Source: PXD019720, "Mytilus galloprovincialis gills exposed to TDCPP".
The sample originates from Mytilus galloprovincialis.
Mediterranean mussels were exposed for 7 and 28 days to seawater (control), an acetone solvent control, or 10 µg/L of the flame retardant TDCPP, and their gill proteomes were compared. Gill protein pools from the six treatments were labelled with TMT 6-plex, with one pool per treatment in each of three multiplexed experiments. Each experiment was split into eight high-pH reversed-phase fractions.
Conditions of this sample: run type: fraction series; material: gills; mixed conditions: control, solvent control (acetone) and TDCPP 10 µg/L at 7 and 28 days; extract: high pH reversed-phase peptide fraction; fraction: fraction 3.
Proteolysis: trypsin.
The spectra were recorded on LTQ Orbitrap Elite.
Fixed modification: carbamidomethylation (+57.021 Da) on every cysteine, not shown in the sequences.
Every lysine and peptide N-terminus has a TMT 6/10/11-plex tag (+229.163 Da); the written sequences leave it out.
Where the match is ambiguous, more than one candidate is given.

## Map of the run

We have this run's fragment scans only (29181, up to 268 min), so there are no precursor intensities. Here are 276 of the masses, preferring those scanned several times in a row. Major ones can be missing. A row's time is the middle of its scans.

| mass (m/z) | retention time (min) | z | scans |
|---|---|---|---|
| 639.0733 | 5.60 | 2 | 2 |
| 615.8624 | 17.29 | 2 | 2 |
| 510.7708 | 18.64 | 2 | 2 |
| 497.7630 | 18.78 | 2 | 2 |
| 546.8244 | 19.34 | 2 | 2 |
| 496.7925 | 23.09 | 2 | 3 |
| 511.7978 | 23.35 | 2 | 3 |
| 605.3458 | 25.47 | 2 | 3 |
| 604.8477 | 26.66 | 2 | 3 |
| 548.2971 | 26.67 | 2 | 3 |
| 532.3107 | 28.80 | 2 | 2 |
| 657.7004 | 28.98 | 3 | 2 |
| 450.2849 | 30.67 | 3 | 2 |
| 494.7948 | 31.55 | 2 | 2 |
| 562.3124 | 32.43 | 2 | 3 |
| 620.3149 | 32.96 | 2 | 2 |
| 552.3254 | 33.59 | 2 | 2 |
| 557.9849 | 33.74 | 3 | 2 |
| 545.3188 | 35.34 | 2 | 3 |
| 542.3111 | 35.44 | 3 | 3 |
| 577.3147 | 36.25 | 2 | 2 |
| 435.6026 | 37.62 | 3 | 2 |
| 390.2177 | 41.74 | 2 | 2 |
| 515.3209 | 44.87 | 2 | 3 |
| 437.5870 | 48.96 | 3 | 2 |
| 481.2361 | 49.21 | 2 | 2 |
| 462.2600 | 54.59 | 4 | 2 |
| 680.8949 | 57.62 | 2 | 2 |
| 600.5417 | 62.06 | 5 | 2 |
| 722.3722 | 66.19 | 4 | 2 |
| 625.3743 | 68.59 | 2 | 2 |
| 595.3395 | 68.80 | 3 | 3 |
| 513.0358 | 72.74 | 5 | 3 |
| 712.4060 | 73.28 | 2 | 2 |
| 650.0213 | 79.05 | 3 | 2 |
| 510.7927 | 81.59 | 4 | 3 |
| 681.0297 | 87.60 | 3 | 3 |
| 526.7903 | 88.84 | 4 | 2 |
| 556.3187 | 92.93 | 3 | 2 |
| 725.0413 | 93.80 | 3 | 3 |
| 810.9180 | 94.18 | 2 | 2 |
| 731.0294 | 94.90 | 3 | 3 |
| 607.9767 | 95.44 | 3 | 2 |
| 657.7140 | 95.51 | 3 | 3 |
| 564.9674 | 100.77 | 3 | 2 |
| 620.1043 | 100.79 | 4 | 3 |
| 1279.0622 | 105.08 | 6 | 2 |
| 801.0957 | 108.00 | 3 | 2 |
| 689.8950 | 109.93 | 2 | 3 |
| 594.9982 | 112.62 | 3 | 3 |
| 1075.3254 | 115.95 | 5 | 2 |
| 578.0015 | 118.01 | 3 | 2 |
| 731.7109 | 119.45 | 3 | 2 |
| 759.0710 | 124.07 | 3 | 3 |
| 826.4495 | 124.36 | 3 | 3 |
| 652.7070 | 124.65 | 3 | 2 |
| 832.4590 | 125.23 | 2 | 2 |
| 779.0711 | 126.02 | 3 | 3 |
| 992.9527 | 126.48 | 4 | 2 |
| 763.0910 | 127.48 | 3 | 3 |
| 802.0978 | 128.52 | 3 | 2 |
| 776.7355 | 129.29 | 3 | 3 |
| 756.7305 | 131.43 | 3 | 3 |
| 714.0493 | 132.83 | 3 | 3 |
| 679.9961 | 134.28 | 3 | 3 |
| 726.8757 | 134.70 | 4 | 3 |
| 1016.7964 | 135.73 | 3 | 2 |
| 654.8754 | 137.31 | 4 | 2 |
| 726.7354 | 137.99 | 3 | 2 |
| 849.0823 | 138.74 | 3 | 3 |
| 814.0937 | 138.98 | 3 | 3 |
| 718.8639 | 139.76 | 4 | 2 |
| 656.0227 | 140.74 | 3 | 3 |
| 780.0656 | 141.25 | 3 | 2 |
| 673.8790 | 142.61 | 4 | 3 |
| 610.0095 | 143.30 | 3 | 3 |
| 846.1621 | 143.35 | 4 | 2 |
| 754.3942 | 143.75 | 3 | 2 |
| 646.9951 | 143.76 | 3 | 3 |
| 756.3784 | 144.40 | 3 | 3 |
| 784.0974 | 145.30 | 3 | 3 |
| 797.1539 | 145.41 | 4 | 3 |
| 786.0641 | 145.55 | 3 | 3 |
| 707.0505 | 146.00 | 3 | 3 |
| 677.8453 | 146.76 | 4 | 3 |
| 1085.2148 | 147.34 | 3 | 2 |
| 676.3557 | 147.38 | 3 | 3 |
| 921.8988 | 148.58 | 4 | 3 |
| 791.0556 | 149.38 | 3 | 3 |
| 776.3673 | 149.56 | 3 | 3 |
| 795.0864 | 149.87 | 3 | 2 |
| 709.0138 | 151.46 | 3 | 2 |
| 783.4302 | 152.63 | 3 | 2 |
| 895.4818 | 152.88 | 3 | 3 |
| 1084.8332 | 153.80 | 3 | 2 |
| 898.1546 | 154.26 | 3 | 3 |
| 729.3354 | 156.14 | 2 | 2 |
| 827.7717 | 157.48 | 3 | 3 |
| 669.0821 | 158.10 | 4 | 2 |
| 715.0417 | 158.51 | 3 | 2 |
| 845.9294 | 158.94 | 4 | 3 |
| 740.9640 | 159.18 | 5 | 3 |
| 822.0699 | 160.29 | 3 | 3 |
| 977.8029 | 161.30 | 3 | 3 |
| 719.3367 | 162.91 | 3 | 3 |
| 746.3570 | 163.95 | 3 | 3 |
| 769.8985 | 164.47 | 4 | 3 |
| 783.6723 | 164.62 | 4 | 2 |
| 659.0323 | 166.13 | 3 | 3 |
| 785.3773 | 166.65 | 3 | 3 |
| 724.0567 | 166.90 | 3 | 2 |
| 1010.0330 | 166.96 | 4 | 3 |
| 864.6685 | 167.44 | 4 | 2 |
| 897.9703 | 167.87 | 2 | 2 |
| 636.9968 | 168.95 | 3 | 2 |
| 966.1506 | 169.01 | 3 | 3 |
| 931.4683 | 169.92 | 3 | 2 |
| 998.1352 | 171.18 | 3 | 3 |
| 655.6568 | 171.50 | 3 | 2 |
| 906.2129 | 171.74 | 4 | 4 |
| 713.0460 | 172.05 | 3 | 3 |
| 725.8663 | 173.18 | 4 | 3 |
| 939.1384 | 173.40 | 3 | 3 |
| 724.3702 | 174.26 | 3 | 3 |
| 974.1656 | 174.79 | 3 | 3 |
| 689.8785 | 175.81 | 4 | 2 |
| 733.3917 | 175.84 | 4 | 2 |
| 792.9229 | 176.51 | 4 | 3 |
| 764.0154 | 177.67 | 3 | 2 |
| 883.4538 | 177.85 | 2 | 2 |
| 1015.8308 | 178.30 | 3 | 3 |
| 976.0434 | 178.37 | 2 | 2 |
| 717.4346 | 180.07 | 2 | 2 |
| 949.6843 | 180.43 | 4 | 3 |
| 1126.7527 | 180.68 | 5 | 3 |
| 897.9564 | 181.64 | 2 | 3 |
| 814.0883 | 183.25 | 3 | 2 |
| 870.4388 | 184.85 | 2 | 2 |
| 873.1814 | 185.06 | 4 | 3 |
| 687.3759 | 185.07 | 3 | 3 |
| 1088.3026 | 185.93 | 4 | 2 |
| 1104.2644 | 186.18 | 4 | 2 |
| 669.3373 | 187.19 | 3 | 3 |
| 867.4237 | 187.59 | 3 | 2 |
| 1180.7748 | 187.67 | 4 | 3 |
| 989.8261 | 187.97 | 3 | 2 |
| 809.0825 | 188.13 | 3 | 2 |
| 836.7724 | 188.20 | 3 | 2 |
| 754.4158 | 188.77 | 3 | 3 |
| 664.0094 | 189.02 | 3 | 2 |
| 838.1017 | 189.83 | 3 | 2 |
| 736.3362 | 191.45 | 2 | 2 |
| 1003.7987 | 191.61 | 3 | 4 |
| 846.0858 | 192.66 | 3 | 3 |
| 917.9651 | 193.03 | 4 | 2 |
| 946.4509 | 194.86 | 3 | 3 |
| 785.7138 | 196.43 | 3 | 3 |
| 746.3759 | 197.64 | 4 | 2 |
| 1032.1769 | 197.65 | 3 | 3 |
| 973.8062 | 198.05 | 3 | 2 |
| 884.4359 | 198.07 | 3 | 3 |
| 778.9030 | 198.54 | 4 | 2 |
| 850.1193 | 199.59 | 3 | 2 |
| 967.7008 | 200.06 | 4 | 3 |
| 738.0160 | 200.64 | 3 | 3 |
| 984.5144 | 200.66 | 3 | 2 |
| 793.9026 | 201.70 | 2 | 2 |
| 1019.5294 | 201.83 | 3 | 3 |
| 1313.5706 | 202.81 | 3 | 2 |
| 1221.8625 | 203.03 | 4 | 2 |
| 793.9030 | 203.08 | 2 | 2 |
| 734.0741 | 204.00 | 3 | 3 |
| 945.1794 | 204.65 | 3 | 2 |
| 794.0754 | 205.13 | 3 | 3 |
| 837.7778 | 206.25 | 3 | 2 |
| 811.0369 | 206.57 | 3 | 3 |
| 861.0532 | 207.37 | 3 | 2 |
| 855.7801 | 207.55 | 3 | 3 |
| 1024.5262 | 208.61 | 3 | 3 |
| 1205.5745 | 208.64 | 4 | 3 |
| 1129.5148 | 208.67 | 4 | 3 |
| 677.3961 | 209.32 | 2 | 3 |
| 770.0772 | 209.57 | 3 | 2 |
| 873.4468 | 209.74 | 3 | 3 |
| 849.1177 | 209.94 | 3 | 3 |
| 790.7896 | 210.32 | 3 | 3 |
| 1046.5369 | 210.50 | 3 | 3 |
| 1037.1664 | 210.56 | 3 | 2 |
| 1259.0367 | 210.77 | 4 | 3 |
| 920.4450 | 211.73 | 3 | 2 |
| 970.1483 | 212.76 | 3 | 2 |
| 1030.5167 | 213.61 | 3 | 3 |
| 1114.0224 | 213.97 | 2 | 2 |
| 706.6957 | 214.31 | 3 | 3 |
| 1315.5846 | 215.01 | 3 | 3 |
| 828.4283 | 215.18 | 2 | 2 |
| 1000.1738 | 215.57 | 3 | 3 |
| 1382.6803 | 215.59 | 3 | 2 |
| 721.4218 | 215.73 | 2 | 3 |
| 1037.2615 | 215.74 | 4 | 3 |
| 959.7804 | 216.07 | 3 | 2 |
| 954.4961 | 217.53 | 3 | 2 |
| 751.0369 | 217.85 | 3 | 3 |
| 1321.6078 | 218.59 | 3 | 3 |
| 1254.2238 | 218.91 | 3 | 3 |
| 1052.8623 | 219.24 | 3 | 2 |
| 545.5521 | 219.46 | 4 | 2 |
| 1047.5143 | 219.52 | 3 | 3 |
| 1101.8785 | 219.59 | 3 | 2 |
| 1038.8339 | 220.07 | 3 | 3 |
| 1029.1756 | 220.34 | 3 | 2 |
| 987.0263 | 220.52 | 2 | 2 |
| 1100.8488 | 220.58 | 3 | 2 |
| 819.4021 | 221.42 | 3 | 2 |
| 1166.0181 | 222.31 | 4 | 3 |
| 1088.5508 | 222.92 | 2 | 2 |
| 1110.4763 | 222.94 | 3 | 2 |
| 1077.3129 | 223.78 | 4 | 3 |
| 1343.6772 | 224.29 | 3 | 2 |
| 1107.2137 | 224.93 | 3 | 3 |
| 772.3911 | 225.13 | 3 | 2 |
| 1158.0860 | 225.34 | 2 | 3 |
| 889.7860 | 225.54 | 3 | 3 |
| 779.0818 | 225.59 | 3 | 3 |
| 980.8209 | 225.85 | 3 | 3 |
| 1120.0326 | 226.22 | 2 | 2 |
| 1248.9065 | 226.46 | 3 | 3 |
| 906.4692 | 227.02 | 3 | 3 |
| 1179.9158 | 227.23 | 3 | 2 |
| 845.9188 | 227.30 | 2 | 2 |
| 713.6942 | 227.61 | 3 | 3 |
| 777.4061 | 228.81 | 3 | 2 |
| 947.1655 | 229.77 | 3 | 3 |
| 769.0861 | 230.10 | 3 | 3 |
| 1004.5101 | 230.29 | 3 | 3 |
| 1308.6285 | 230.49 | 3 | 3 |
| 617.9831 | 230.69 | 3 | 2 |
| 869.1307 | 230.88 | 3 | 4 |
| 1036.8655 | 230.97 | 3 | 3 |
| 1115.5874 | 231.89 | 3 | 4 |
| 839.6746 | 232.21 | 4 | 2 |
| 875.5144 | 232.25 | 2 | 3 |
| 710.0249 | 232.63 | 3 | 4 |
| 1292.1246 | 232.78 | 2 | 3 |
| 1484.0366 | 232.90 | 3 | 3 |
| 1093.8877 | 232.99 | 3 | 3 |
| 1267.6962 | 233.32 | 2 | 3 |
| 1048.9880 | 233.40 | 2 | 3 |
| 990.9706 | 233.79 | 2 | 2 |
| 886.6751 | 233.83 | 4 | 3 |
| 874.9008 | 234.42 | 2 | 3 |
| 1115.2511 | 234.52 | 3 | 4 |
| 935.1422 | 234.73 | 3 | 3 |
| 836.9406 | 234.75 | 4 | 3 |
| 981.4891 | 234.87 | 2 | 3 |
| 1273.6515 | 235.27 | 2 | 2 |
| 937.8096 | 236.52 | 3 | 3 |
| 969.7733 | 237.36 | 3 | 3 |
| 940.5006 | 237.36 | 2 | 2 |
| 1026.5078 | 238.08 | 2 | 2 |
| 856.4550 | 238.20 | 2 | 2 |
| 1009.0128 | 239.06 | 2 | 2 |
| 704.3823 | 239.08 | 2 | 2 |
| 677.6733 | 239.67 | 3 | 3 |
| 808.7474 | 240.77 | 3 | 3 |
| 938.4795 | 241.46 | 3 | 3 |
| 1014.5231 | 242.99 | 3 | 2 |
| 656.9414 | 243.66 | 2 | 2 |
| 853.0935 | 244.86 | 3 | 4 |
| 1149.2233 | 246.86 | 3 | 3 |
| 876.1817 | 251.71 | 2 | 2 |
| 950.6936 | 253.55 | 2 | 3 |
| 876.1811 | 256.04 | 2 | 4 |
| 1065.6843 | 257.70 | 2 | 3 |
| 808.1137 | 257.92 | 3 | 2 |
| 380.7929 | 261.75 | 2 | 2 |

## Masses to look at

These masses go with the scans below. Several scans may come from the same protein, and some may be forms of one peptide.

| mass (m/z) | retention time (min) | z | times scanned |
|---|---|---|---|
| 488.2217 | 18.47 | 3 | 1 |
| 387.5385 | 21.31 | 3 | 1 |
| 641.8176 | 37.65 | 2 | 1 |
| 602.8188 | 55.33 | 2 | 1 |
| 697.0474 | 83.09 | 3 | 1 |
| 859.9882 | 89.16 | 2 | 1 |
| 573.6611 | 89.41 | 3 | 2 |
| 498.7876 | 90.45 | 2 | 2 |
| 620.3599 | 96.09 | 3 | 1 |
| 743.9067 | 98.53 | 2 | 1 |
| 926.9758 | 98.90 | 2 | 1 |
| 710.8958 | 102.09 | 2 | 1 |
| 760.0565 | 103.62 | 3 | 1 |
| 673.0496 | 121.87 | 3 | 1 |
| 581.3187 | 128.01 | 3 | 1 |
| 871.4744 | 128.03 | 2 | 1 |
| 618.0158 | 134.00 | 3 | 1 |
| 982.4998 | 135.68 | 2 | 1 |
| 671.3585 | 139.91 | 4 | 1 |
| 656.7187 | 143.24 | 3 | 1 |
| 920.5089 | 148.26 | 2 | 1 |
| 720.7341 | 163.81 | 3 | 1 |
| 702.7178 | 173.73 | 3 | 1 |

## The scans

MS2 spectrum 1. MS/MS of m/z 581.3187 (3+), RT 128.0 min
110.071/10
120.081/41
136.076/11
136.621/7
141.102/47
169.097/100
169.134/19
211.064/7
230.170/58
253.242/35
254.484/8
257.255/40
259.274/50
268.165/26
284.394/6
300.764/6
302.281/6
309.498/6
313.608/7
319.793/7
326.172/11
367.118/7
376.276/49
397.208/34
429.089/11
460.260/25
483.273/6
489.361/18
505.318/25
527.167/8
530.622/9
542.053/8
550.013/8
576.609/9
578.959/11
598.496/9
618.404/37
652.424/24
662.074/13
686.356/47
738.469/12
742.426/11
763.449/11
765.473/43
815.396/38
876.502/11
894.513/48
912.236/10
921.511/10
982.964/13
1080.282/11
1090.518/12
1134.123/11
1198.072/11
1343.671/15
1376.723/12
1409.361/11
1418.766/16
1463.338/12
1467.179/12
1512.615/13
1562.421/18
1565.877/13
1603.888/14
Identified fragments:
376.276,y1
489.361,y2
652.424,y3
460.260,b2
686.356,b4
815.396,b5
1090.518,b7
763.449,y4-NH3
120.081,immonium F
136.076,immonium Y
230.170,cleaved tag
ID: ETPEEFQYIK (prob. 0.99)
From: SCO-spondin (MGAL_10B040589, A0A8B6DPQ0)

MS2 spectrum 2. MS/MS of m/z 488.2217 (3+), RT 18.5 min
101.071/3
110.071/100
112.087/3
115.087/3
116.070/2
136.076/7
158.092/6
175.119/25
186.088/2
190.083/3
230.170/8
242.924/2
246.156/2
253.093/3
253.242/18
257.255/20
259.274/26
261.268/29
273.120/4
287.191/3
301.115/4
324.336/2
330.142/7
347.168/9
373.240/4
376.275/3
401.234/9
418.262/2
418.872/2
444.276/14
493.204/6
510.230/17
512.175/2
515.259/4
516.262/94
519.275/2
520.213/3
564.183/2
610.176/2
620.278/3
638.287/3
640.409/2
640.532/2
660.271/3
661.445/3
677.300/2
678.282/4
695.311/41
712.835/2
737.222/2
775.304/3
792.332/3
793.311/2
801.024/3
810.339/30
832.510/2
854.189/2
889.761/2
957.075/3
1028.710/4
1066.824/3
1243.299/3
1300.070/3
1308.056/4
Identified fragments:
175.119,y1
347.168,y3
510.230,y4
638.287,y5
695.311,y6
810.339,y7
287.191,b1
401.234,b2
516.262,b3
158.092,y1-NH3
273.120,y2-NH3
330.142,y3-NH3
493.204,y4-NH3
620.278,y5-H2O
677.300,y6-H2O
678.282,y6-NH3
792.332,y7-H2O
793.311,y7-NH3
373.240,a2
186.088,internal-GQ
253.093,internal-DH
301.115,internal-DGQ
101.071,immonium Q
110.071,immonium H
112.087,immonium R-NH3
136.076,immonium Y
230.170,cleaved tag
ID: GNDHDGQYGDR (prob. 0.99)
From: Eukaryotic translation initiation factor 4H (MGAL_10B006595, A0A8B6C3A0)

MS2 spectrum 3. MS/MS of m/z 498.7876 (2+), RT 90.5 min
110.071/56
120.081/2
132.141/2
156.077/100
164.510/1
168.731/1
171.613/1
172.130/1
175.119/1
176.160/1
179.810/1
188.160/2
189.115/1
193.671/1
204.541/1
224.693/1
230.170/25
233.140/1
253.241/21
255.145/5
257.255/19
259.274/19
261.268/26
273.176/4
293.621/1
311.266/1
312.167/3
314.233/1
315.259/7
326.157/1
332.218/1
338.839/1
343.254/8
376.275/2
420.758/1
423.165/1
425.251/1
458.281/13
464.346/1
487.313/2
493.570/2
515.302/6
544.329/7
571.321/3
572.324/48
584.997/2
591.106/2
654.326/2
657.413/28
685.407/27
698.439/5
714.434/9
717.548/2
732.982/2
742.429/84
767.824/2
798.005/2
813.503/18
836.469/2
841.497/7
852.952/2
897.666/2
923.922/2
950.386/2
Identified fragments:
156.077,y1
255.145,y2
312.167,y3
425.251,y4
654.326,y7
343.254,b1
458.281,b2
515.302,b3
572.324,b4
685.407,b5
742.429,b6
841.497,b7
315.259,a1
487.313,a3
544.329,a4
657.413,a5
714.434,a6
813.503,a7
110.071,immonium H
230.170,cleaved tag
ID: IDGGLGVH (prob. 0.50); LDGGLGVH (prob. 0.50)
From: a variant or close relative of L-xylulose reductase (MGAL_10B084370, A0A8B6G2E5)

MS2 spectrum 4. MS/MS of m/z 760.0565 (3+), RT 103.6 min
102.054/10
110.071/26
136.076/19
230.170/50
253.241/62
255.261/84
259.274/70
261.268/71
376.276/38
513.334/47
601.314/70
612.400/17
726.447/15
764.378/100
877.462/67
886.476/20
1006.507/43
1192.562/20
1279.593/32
Identified fragments:
376.276,y1
513.334,y2
612.400,y3
726.447,y4
886.476,y5
601.314,b3
764.378,b4
877.462,b5
1006.507,b6
1192.562,b8
1279.593,b9
102.054,immonium E
110.071,immonium H
136.076,immonium Y
230.170,cleaved tag
ID: NQEYIEADSICNVHK (prob. 0.99)
From: SCO-spondin (MGAL_10B040589, A0A8B6DPQ0)

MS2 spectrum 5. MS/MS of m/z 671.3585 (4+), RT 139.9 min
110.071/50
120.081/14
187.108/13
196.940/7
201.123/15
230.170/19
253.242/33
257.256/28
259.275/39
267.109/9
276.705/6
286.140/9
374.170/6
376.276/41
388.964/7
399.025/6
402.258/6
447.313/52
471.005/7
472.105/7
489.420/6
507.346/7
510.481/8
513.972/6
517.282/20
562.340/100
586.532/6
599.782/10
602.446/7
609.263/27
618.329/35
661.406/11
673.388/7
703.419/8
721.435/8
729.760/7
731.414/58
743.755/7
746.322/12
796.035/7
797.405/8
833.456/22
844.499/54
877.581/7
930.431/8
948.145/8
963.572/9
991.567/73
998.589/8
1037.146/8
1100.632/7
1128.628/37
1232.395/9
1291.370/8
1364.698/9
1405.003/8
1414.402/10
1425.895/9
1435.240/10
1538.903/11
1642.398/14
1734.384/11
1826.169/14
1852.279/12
Identified fragments:
376.276,y1
447.313,y2
562.340,y3
661.406,y4
833.456,y6
402.258,b2
517.282,b3
618.329,b4
731.414,b5
844.499,b6
991.567,b7
1128.628,b8
703.419,a5
963.572,a7
1100.632,a8
267.109,internal-HE
286.140,internal-GID
110.071,immonium H
120.081,immonium F
230.170,cleaved tag
ID: TADTILFHHEGGIDIGDVDAK (prob. 0.99)
From: ATP-citrate synthase (MGAL_10B008351, A0A8B6DV70)

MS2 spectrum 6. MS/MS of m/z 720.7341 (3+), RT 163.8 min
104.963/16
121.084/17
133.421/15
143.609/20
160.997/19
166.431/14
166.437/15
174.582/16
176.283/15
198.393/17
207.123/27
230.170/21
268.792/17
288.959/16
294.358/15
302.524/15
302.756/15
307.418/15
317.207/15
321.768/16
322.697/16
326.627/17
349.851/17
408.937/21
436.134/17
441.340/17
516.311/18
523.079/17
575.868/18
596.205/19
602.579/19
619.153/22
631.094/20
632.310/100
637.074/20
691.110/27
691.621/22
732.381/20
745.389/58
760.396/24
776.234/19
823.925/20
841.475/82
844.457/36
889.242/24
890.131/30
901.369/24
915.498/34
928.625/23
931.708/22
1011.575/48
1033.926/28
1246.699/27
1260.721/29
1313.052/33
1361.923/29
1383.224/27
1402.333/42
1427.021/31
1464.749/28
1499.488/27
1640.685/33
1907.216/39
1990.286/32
Identified fragments:
516.311,y4
841.475,y7
1011.575,y9
632.310,b4
745.389,b5
844.457,b6
915.498,b7
230.170,cleaved tag
ID: GTEDIVAPHGIPLDLLDR (prob. 0.90)
From: RuvB-like helicase (MGAL_10B093938, A0A8B6CPS6)

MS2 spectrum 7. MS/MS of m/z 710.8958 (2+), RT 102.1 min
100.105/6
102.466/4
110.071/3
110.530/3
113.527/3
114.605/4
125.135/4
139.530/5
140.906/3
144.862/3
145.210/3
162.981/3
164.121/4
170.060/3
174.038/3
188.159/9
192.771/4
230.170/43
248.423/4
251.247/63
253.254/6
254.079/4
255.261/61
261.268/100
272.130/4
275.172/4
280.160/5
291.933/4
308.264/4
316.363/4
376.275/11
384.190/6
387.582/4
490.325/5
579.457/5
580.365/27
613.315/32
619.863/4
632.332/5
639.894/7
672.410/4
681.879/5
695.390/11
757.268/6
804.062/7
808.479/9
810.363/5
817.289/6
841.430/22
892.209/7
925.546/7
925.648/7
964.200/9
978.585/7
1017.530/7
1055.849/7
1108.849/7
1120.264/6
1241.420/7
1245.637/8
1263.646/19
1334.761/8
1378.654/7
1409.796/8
Identified fragments: -
ID: not identified

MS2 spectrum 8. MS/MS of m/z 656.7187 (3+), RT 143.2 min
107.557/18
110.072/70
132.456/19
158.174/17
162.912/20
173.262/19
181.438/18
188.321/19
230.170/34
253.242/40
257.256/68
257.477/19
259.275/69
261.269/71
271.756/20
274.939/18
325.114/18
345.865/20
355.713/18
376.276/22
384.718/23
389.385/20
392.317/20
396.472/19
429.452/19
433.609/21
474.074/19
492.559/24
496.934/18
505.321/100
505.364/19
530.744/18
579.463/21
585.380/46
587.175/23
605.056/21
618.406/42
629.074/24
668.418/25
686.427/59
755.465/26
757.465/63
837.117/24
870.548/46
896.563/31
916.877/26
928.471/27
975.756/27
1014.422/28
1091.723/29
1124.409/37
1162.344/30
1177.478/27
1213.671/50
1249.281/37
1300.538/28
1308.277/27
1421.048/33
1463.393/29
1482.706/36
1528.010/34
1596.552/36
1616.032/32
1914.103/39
Identified fragments:
376.276,y1
505.321,y2
618.406,y3
755.465,y4
585.380,b3
686.427,b4
757.465,b5
870.548,b6
1213.671,b9
668.418,b4-H2O
110.072,immonium H
230.170,cleaved tag
ID: LLETAIVEDHIEK (prob. 0.99)
From: Poly [ADP-ribose] polymerase 10/14/15 (MGAL_10B061650, A0A8B6BUG8)

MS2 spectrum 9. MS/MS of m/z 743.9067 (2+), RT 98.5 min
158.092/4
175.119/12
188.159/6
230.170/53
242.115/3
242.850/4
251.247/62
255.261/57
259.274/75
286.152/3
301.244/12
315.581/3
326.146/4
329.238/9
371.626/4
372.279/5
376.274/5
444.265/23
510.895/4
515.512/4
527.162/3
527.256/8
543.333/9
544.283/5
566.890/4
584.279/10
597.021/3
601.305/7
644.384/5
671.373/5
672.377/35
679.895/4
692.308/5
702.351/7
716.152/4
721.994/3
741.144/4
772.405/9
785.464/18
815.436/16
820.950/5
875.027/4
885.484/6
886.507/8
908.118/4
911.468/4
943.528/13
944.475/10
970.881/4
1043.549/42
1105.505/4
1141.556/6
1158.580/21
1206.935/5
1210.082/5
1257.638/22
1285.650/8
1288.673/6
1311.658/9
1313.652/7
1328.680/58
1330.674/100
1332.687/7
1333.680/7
Identified fragments:
175.119,y1
544.283,y5
601.305,y6
702.351,y7
815.436,y8
944.475,y9
1043.549,y10
1158.580,y11
329.238,b1
444.265,b2
543.333,b3
672.377,b4
785.464,b5
886.507,b6
943.528,b7
158.092,y1-NH3
286.152,y2-NH3
527.256,y5-NH3
584.279,y6-NH3
1141.556,y11-NH3
301.244,a1
644.384,a4
242.115,internal-GPS
230.170,cleaved tag
ID: VDVEITGPSGQR (prob. 0.99)
From: Filamin (MGAL_10B000650, A0A8B6DL76)

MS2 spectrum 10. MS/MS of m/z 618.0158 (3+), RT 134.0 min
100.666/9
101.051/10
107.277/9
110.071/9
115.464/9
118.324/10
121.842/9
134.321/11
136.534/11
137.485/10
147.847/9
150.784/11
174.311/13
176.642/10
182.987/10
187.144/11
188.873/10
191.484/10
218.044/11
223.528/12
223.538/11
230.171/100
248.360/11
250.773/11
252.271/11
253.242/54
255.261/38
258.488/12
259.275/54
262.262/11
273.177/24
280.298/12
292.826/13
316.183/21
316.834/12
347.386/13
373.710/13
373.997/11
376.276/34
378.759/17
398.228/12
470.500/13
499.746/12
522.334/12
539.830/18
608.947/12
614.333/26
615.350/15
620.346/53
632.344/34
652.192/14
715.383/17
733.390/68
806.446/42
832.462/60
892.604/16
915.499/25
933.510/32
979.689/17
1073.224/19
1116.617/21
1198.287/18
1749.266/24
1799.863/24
Identified fragments:
376.276,y1
620.346,y3
806.446,y5
632.344,b4
733.390,b5
832.462,b6
933.510,b7
614.333,b4-H2O
715.383,b5-H2O
915.499,b7-H2O
230.171,cleaved tag
ID: IDSSTVTLSVEDK (prob. 0.99)
From: SCO-spondin (MGAL_10B040589, A0A8B6DPQ0)

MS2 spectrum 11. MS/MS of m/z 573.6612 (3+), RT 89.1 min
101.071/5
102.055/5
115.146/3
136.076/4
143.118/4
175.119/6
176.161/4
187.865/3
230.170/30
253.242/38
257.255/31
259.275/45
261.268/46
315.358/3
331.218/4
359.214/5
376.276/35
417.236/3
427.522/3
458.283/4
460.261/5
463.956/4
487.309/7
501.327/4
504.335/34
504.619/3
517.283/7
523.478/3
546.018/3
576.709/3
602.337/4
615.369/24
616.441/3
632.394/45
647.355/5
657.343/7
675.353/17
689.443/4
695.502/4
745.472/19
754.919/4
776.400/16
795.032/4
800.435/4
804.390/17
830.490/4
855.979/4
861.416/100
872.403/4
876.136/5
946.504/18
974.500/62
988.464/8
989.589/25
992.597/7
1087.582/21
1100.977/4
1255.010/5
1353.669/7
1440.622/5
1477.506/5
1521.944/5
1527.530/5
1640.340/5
Identified fragments:
376.276,y1
504.335,y2
632.394,y3
745.472,y4
331.218,b1
460.261,b2
517.283,b3
675.353,b5
804.390,b6
861.416,b7
974.500,b8
1087.582,b9
487.309,y2-NH3
615.369,y3-NH3
657.343,b5-H2O
647.355,a5
776.400,a6
946.504,a8
101.071,immonium Q
102.055,immonium E
230.170,cleaved tag
ID: TEGGTEGIIQQK (prob. 0.99)
From: SCO-spondin (MGAL_10B040589, A0A8B6DPQ0)

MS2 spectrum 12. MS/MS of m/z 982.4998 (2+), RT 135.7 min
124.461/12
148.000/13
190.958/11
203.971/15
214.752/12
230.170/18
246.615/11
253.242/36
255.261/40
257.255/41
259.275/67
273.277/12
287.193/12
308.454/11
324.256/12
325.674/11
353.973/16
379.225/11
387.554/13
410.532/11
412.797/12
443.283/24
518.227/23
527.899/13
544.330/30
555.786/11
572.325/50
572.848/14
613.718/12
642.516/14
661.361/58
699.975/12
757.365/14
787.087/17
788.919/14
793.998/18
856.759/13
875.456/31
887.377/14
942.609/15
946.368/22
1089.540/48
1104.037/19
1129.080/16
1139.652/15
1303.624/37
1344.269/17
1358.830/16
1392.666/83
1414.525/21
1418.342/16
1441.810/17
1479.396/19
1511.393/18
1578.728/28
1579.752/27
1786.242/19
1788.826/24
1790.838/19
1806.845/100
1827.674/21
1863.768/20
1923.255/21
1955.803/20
Identified fragments:
661.361,y6
875.456,y8
1392.666,y13
1578.728,y15
287.193,b1
443.283,b3
572.325,b4
1089.540,b9
1303.624,b11
544.330,a4
518.227,internal-PASFD
230.170,cleaved tag
ID: GVGEPASFDVDLSQASR (prob. 0.90)
From: Filamin (MGAL_10B000650, A0A8B6DL76)

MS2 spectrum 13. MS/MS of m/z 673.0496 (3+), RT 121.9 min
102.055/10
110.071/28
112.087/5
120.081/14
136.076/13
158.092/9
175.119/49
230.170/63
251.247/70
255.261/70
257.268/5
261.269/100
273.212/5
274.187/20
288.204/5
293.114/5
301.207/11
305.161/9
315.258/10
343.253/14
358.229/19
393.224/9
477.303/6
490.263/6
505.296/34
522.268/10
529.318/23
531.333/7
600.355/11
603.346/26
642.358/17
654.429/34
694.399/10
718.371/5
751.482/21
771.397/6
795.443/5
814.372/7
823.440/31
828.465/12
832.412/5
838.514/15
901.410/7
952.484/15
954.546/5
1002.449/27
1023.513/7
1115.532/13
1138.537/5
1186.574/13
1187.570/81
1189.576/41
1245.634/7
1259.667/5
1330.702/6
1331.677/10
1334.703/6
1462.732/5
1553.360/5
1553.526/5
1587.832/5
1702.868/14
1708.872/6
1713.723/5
Identified fragments:
175.119,y1
274.187,y2
490.263,y4
603.346,y5
718.371,y6
832.412,y7
301.207,b1
529.318,b3
600.355,b4
828.465,b6
158.092,y1-NH3
273.212,a1
102.055,immonium E
112.087,immonium R-NH3
230.170,cleaved tag
ID: ALDALDKNDISEVR (prob. 0.99)
From: Dynein heavy chain, axonemal (MGAL_10B071738, A0A8B6E1I1)
Probable co-eluting peptide: ITSYEEAFR (2+), giving y3 393.224, y4 522.268, b3 531.333, b4 694.399, y6 814.372, b5 823.440, y7 901.410, b6 952.484, y8 1002.449, b7 1023.513

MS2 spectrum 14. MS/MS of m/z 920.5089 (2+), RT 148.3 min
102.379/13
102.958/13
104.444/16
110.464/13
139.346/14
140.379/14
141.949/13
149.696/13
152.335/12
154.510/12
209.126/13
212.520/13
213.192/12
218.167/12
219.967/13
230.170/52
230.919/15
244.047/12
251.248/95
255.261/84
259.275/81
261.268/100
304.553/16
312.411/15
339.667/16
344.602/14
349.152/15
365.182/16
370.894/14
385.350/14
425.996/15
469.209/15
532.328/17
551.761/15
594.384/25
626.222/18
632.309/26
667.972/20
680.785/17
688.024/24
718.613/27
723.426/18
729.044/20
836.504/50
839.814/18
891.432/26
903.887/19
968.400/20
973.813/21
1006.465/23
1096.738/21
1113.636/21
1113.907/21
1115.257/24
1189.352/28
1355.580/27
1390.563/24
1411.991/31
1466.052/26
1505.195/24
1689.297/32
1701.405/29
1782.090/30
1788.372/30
Identified fragments:
594.384,y3
723.426,y4
836.504,y5
632.309,b4
891.432,b7
230.170,cleaved tag
ID: EGSEATSIIEFAK (prob. 0.90)
From: SCO-spondin (MGAL_10B040589, A0A8B6DPQ0)

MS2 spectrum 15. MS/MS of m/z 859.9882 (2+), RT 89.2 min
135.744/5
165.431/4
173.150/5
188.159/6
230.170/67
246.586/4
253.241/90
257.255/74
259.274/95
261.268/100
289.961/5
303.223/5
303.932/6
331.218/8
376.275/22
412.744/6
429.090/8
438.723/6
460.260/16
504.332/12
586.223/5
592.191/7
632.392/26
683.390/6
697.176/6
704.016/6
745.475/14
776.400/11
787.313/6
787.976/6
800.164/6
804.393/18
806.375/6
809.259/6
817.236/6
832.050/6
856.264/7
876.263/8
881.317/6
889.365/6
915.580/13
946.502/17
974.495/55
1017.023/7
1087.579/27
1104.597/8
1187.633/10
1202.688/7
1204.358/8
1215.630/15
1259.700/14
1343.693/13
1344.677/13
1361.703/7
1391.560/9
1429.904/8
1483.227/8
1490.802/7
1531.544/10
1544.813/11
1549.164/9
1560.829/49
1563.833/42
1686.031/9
The same neutral mass as scan 11, in a different charge state and at about the same time. The peaks in common include scan 11's b2, b6, b8, b9, y1, y2, y3 and y4.
Identified fragments:
376.275,y1
504.332,y2
632.392,y3
745.475,y4
915.580,y6
1202.688,y9
1259.700,y10
331.218,b1
460.260,b2
804.393,b6
974.495,b8
1087.579,b9
1215.630,b10
1343.693,b11
303.223,a1
776.400,a6
946.502,a8
230.170,cleaved tag
ID: TEGGTEGIIQQK (prob. 0.99)
From: SCO-spondin (MGAL_10B040589, A0A8B6DPQ0)

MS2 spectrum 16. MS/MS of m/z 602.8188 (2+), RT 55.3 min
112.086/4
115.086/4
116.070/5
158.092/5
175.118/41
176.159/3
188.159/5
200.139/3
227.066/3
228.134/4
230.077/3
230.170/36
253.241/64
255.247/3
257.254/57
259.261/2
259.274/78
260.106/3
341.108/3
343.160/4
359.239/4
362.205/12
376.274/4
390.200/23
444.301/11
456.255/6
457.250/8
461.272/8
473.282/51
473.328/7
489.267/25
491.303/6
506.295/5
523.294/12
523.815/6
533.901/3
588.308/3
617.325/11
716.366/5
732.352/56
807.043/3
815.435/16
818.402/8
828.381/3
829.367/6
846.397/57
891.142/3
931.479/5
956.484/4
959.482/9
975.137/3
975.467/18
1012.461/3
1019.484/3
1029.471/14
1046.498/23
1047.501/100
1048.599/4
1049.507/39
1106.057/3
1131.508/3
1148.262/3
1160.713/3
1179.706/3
Identified fragments:
175.118,y1
359.239,y3
473.282,y4
588.308,y5
716.366,y6
815.435,y7
390.200,b1
489.267,b2
617.325,b3
732.352,b4
846.397,b5
959.482,b6
158.092,y1-NH3
456.255,y4-NH3
828.381,b5-H2O
829.367,b5-NH3
362.205,a1
461.272,a2
818.402,a5
931.479,a6
343.160,internal-VQD
112.086,immonium R-NH3
230.170,cleaved tag
ID: CVQDNLAR (prob. 0.99)
From: SCO-spondin (MGAL_10B040589, A0A8B6DPQ0)

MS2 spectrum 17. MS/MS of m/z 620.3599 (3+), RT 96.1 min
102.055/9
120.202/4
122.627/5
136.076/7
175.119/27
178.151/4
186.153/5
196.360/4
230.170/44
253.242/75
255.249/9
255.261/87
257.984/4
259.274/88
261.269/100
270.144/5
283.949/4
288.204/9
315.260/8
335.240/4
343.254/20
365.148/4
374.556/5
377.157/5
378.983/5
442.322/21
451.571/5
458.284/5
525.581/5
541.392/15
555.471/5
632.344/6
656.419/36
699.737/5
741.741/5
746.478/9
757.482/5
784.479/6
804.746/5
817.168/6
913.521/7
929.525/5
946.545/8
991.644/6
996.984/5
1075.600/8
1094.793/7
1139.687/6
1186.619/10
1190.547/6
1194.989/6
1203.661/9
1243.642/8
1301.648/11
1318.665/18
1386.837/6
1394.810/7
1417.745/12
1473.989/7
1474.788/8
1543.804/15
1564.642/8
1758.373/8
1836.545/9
Identified fragments:
175.119,y1
746.478,y4
946.545,y6
1075.600,y7
1203.661,y8
1318.665,y9
1417.745,y10
343.254,b1
442.322,b2
541.392,b3
656.419,b4
784.479,b5
913.521,b6
929.525,y6-NH3
1186.619,y8-NH3
1301.648,y9-NH3
315.260,a1
102.055,immonium E
230.170,cleaved tag
ID: LVVDQEEADKVR (prob. 0.99)
From: Dynein heavy chain, axonemal (MGAL_10B071738, A0A8B6E1I1)

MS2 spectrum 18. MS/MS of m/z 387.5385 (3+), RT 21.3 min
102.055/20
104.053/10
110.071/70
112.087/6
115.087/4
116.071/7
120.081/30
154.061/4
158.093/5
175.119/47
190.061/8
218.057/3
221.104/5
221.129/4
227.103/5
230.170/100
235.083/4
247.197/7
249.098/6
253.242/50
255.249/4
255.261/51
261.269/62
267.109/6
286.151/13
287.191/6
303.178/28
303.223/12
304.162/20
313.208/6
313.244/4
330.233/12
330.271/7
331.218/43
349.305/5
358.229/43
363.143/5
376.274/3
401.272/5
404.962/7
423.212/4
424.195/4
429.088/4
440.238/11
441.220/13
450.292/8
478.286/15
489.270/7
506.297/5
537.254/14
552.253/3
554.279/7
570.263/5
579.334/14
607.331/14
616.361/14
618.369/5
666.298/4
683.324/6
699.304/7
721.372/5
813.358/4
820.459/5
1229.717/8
Identified fragments:
175.119,y1
303.178,y2
440.238,y3
554.279,y4
683.324,y5
331.218,b1
478.286,b2
607.331,b3
721.372,b4
158.093,y1-NH3
286.151,y2-NH3
423.212,y3-NH3
537.254,y4-NH3
666.298,y5-NH3
813.358,y6-NH3
303.223,a1
450.292,a2
579.334,a3
102.055,immonium E
110.071,immonium H
112.087,immonium R-NH3
120.081,immonium F
230.170,cleaved tag
ID: TFENHQR (prob. 0.99)
From: Protein transport protein Sec31A (MGAL_10B003759, A0A8B6DRZ8)

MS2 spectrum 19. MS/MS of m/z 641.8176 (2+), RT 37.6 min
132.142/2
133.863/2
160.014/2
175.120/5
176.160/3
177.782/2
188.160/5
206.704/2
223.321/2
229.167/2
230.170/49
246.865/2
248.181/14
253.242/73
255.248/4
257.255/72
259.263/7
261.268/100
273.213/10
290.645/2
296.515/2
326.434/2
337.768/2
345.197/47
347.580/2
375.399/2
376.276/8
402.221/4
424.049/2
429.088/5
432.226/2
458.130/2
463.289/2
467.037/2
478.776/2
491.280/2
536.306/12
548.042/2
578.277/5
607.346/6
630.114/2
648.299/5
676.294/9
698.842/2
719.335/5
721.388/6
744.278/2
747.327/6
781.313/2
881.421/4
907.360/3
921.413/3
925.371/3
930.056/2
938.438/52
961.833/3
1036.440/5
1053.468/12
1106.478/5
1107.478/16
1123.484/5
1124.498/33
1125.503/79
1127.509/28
Identified fragments:
376.276,y1
536.306,y2
607.346,y3
721.388,y4
881.421,y5
938.438,y6
345.197,b1
402.221,b2
676.294,b4
747.327,b5
907.360,b6
921.413,y6-NH3
648.299,a4
719.335,a5
230.170,cleaved tag
ID: N(deam)GCNACK (prob. 0.99)
From: SCO-spondin (MGAL_10B040589, A0A8B6DPQ0)

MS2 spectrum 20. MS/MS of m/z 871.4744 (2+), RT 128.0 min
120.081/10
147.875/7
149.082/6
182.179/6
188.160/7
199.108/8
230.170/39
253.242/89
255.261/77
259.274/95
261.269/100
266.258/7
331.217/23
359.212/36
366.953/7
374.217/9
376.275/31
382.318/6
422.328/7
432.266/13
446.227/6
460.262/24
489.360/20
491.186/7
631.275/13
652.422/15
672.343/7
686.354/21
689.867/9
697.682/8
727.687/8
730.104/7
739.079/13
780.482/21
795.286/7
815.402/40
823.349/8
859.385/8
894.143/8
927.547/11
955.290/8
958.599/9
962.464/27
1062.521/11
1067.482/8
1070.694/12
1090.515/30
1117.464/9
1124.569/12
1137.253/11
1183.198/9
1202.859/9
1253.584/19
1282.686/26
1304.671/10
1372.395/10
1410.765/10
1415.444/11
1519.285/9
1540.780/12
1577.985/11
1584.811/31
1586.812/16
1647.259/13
Same neutral mass as scan 1, at another charge and at about the same time. Recurring here: that scan's b2, b4, b5, b7, y1, y2 and y3.
Identified fragments:
376.275,y1
489.360,y2
652.422,y3
780.482,y4
927.547,y5
1282.686,y8
359.212,b1
460.262,b2
686.354,b4
815.402,b5
962.464,b6
1090.515,b7
1253.584,b8
331.217,a1
432.266,a2
631.275,internal-PEEFQ
120.081,immonium F
230.170,cleaved tag
ID: ETPEEFQYIK (prob. 0.99)
From: SCO-spondin (MGAL_10B040589, A0A8B6DPQ0)

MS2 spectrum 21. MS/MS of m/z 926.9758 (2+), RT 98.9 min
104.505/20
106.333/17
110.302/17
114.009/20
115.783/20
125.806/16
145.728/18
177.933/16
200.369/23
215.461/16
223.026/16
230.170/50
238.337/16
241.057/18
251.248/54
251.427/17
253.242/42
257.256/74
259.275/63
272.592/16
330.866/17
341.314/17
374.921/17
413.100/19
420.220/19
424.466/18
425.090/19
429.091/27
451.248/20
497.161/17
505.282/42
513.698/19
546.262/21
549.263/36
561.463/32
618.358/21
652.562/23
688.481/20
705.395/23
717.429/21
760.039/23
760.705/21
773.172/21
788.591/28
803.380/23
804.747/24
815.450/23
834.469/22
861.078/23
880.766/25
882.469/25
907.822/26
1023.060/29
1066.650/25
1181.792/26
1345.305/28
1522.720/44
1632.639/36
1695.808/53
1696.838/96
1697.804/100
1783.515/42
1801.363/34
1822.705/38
Identified fragments:
420.220,y4
549.263,y5
1522.720,y15
505.282,b3
618.358,b4
705.395,b5
815.450,b6-H2O
230.170,cleaved tag
ID: TSSLSQVVTGDESGTR (prob. 0.90)
From: ATP-citrate synthase (MGAL_10B008351, A0A8B6DV70)

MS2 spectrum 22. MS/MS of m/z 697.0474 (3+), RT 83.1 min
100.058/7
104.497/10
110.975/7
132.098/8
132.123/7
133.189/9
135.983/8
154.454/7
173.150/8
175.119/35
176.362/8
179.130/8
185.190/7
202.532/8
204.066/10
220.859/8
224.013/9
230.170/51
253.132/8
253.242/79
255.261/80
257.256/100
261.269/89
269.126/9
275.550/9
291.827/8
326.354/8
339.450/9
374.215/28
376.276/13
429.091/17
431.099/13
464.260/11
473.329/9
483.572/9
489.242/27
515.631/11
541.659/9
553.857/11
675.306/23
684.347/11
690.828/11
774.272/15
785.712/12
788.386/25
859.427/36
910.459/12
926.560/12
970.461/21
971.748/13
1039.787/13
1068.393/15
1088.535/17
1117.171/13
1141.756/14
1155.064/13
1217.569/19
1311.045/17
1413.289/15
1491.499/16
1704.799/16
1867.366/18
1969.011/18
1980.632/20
Identified fragments:
175.119,y1
374.215,y3
489.242,y4
675.306,y6
788.386,y7
859.427,y8
1088.535,y10
1217.569,y11
970.461,y9-NH3
230.170,cleaved tag
ID: VKADETQAIADDAQR (prob. 0.99)
From: Dynein heavy chain, axonemal (MGAL_10B071738, A0A8B6E1I1)

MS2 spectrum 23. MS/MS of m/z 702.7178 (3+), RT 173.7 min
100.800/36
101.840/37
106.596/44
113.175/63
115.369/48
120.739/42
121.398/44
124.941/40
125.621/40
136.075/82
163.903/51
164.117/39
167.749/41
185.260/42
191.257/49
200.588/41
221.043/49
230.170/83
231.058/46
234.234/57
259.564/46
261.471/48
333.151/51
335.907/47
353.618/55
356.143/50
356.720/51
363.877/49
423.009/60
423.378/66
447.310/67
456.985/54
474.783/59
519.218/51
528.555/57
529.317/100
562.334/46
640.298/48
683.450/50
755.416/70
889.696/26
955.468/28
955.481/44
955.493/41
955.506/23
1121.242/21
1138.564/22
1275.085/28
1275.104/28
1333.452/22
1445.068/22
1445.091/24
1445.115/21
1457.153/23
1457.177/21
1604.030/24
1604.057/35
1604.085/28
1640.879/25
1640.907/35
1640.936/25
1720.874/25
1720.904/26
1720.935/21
Identified fragments:
447.310,y2
562.334,y3
529.317,b3
755.416,b5
955.493,b7
136.075,immonium Y
230.170,cleaved tag
ID: DALPEEAYIAELDAK (prob. 0.90)
From: ATP-citrate synthase (MGAL_10B008351, A0A8B6DV70)

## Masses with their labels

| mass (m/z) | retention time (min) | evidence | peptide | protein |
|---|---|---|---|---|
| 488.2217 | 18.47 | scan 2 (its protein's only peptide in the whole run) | GNDHDGQYGDR | Eukaryotic translation initiation factor 4H (A0A8B6C3A0) (rests on one peptide) |
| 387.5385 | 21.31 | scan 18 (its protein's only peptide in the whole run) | TFENHQR | Protein transport protein Sec31A (A0A8B6DRZ8) (rests on one peptide) |
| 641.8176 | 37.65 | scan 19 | N(deam)GCNACK | SCO-spondin (A0A8B6DPQ0) |
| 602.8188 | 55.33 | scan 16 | CVQDNLAR | SCO-spondin (A0A8B6DPQ0) |
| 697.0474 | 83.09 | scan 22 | VKADETQAIADDAQR | Dynein heavy chain, axonemal (A0A8B6E1I1) |
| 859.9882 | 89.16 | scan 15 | TEGGTEGIIQQK | SCO-spondin (A0A8B6DPQ0) |
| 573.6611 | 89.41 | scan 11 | TEGGTEGIIQQK | SCO-spondin (A0A8B6DPQ0) |
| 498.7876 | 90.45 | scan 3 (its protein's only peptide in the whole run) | IDGGLGVH (I or L uncertain) | a variant or close relative of L-xylulose reductase (A0A8B6G2E5) (rests on one peptide) |
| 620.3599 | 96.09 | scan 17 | LVVDQEEADKVR | Dynein heavy chain, axonemal (A0A8B6E1I1) |
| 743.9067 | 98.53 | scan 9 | VDVEITGPSGQR | Filamin (A0A8B6DL76) |
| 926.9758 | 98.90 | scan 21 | TSSLSQVVTGDESGTR | ATP-citrate synthase (A0A8B6DV70) |
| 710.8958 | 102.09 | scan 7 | unlabelled | - |
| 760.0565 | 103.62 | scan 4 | NQEYIEADSICNVHK | SCO-spondin (A0A8B6DPQ0) |
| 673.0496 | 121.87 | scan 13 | ALDALDKNDISEVR | Dynein heavy chain, axonemal (A0A8B6E1I1) |
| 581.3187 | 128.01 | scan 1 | ETPEEFQYIK | SCO-spondin (A0A8B6DPQ0) |
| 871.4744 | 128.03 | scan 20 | ETPEEFQYIK | SCO-spondin (A0A8B6DPQ0) |
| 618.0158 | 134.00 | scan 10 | IDSSTVTLSVEDK | SCO-spondin (A0A8B6DPQ0) |
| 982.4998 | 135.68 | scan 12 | GVGEPASFDVDLSQASR | Filamin (A0A8B6DL76) |
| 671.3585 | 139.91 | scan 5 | TADTILFHHEGGIDIGDVDAK | ATP-citrate synthase (A0A8B6DV70) |
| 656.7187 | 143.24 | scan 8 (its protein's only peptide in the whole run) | LLETAIVEDHIEK | Poly [ADP-ribose] polymerase 10/14/15 (A0A8B6BUG8) (rests on one peptide) |
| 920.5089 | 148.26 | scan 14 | EGSEATSIIEFAK | SCO-spondin (A0A8B6DPQ0) |
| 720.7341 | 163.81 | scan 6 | GTEDIVAPHGIPLDLLDR | RuvB-like helicase (A0A8B6CPS6) |
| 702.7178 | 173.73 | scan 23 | DALPEEAYIAELDAK | ATP-citrate synthase (A0A8B6DV70) |

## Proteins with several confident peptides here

- Scans 1, 4, 10, 11, 14, 15, 16, 19 and 20: 7 peptides of SCO-spondin (MGAL_10B040589, A0A8B6DPQ0). These scans cover residues 211-222, 573-579, 839-846, 996-1010, 1240-1252, 1970-1982 and 2692-2701 of its 4032 residues.
- Scans 5, 21 and 23: 3 peptides of ATP-citrate synthase (MGAL_10B008351, A0A8B6DV70). These scans cover residues 124-144, 241-255 and 458-473 of its 1095 residues.
- Scans 9 and 12: 2 peptides of Filamin (MGAL_10B000650, A0A8B6DL76). These scans cover residues 644-655 and 1468-1484 of its 2050 residues.
- Scans 13, 17 and 22: 3 peptides of Dynein heavy chain, axonemal (MGAL_10B071738, A0A8B6E1I1). These scans cover residues 2741-2752, 2764-2778 and 2793-2806 of its 4170 residues.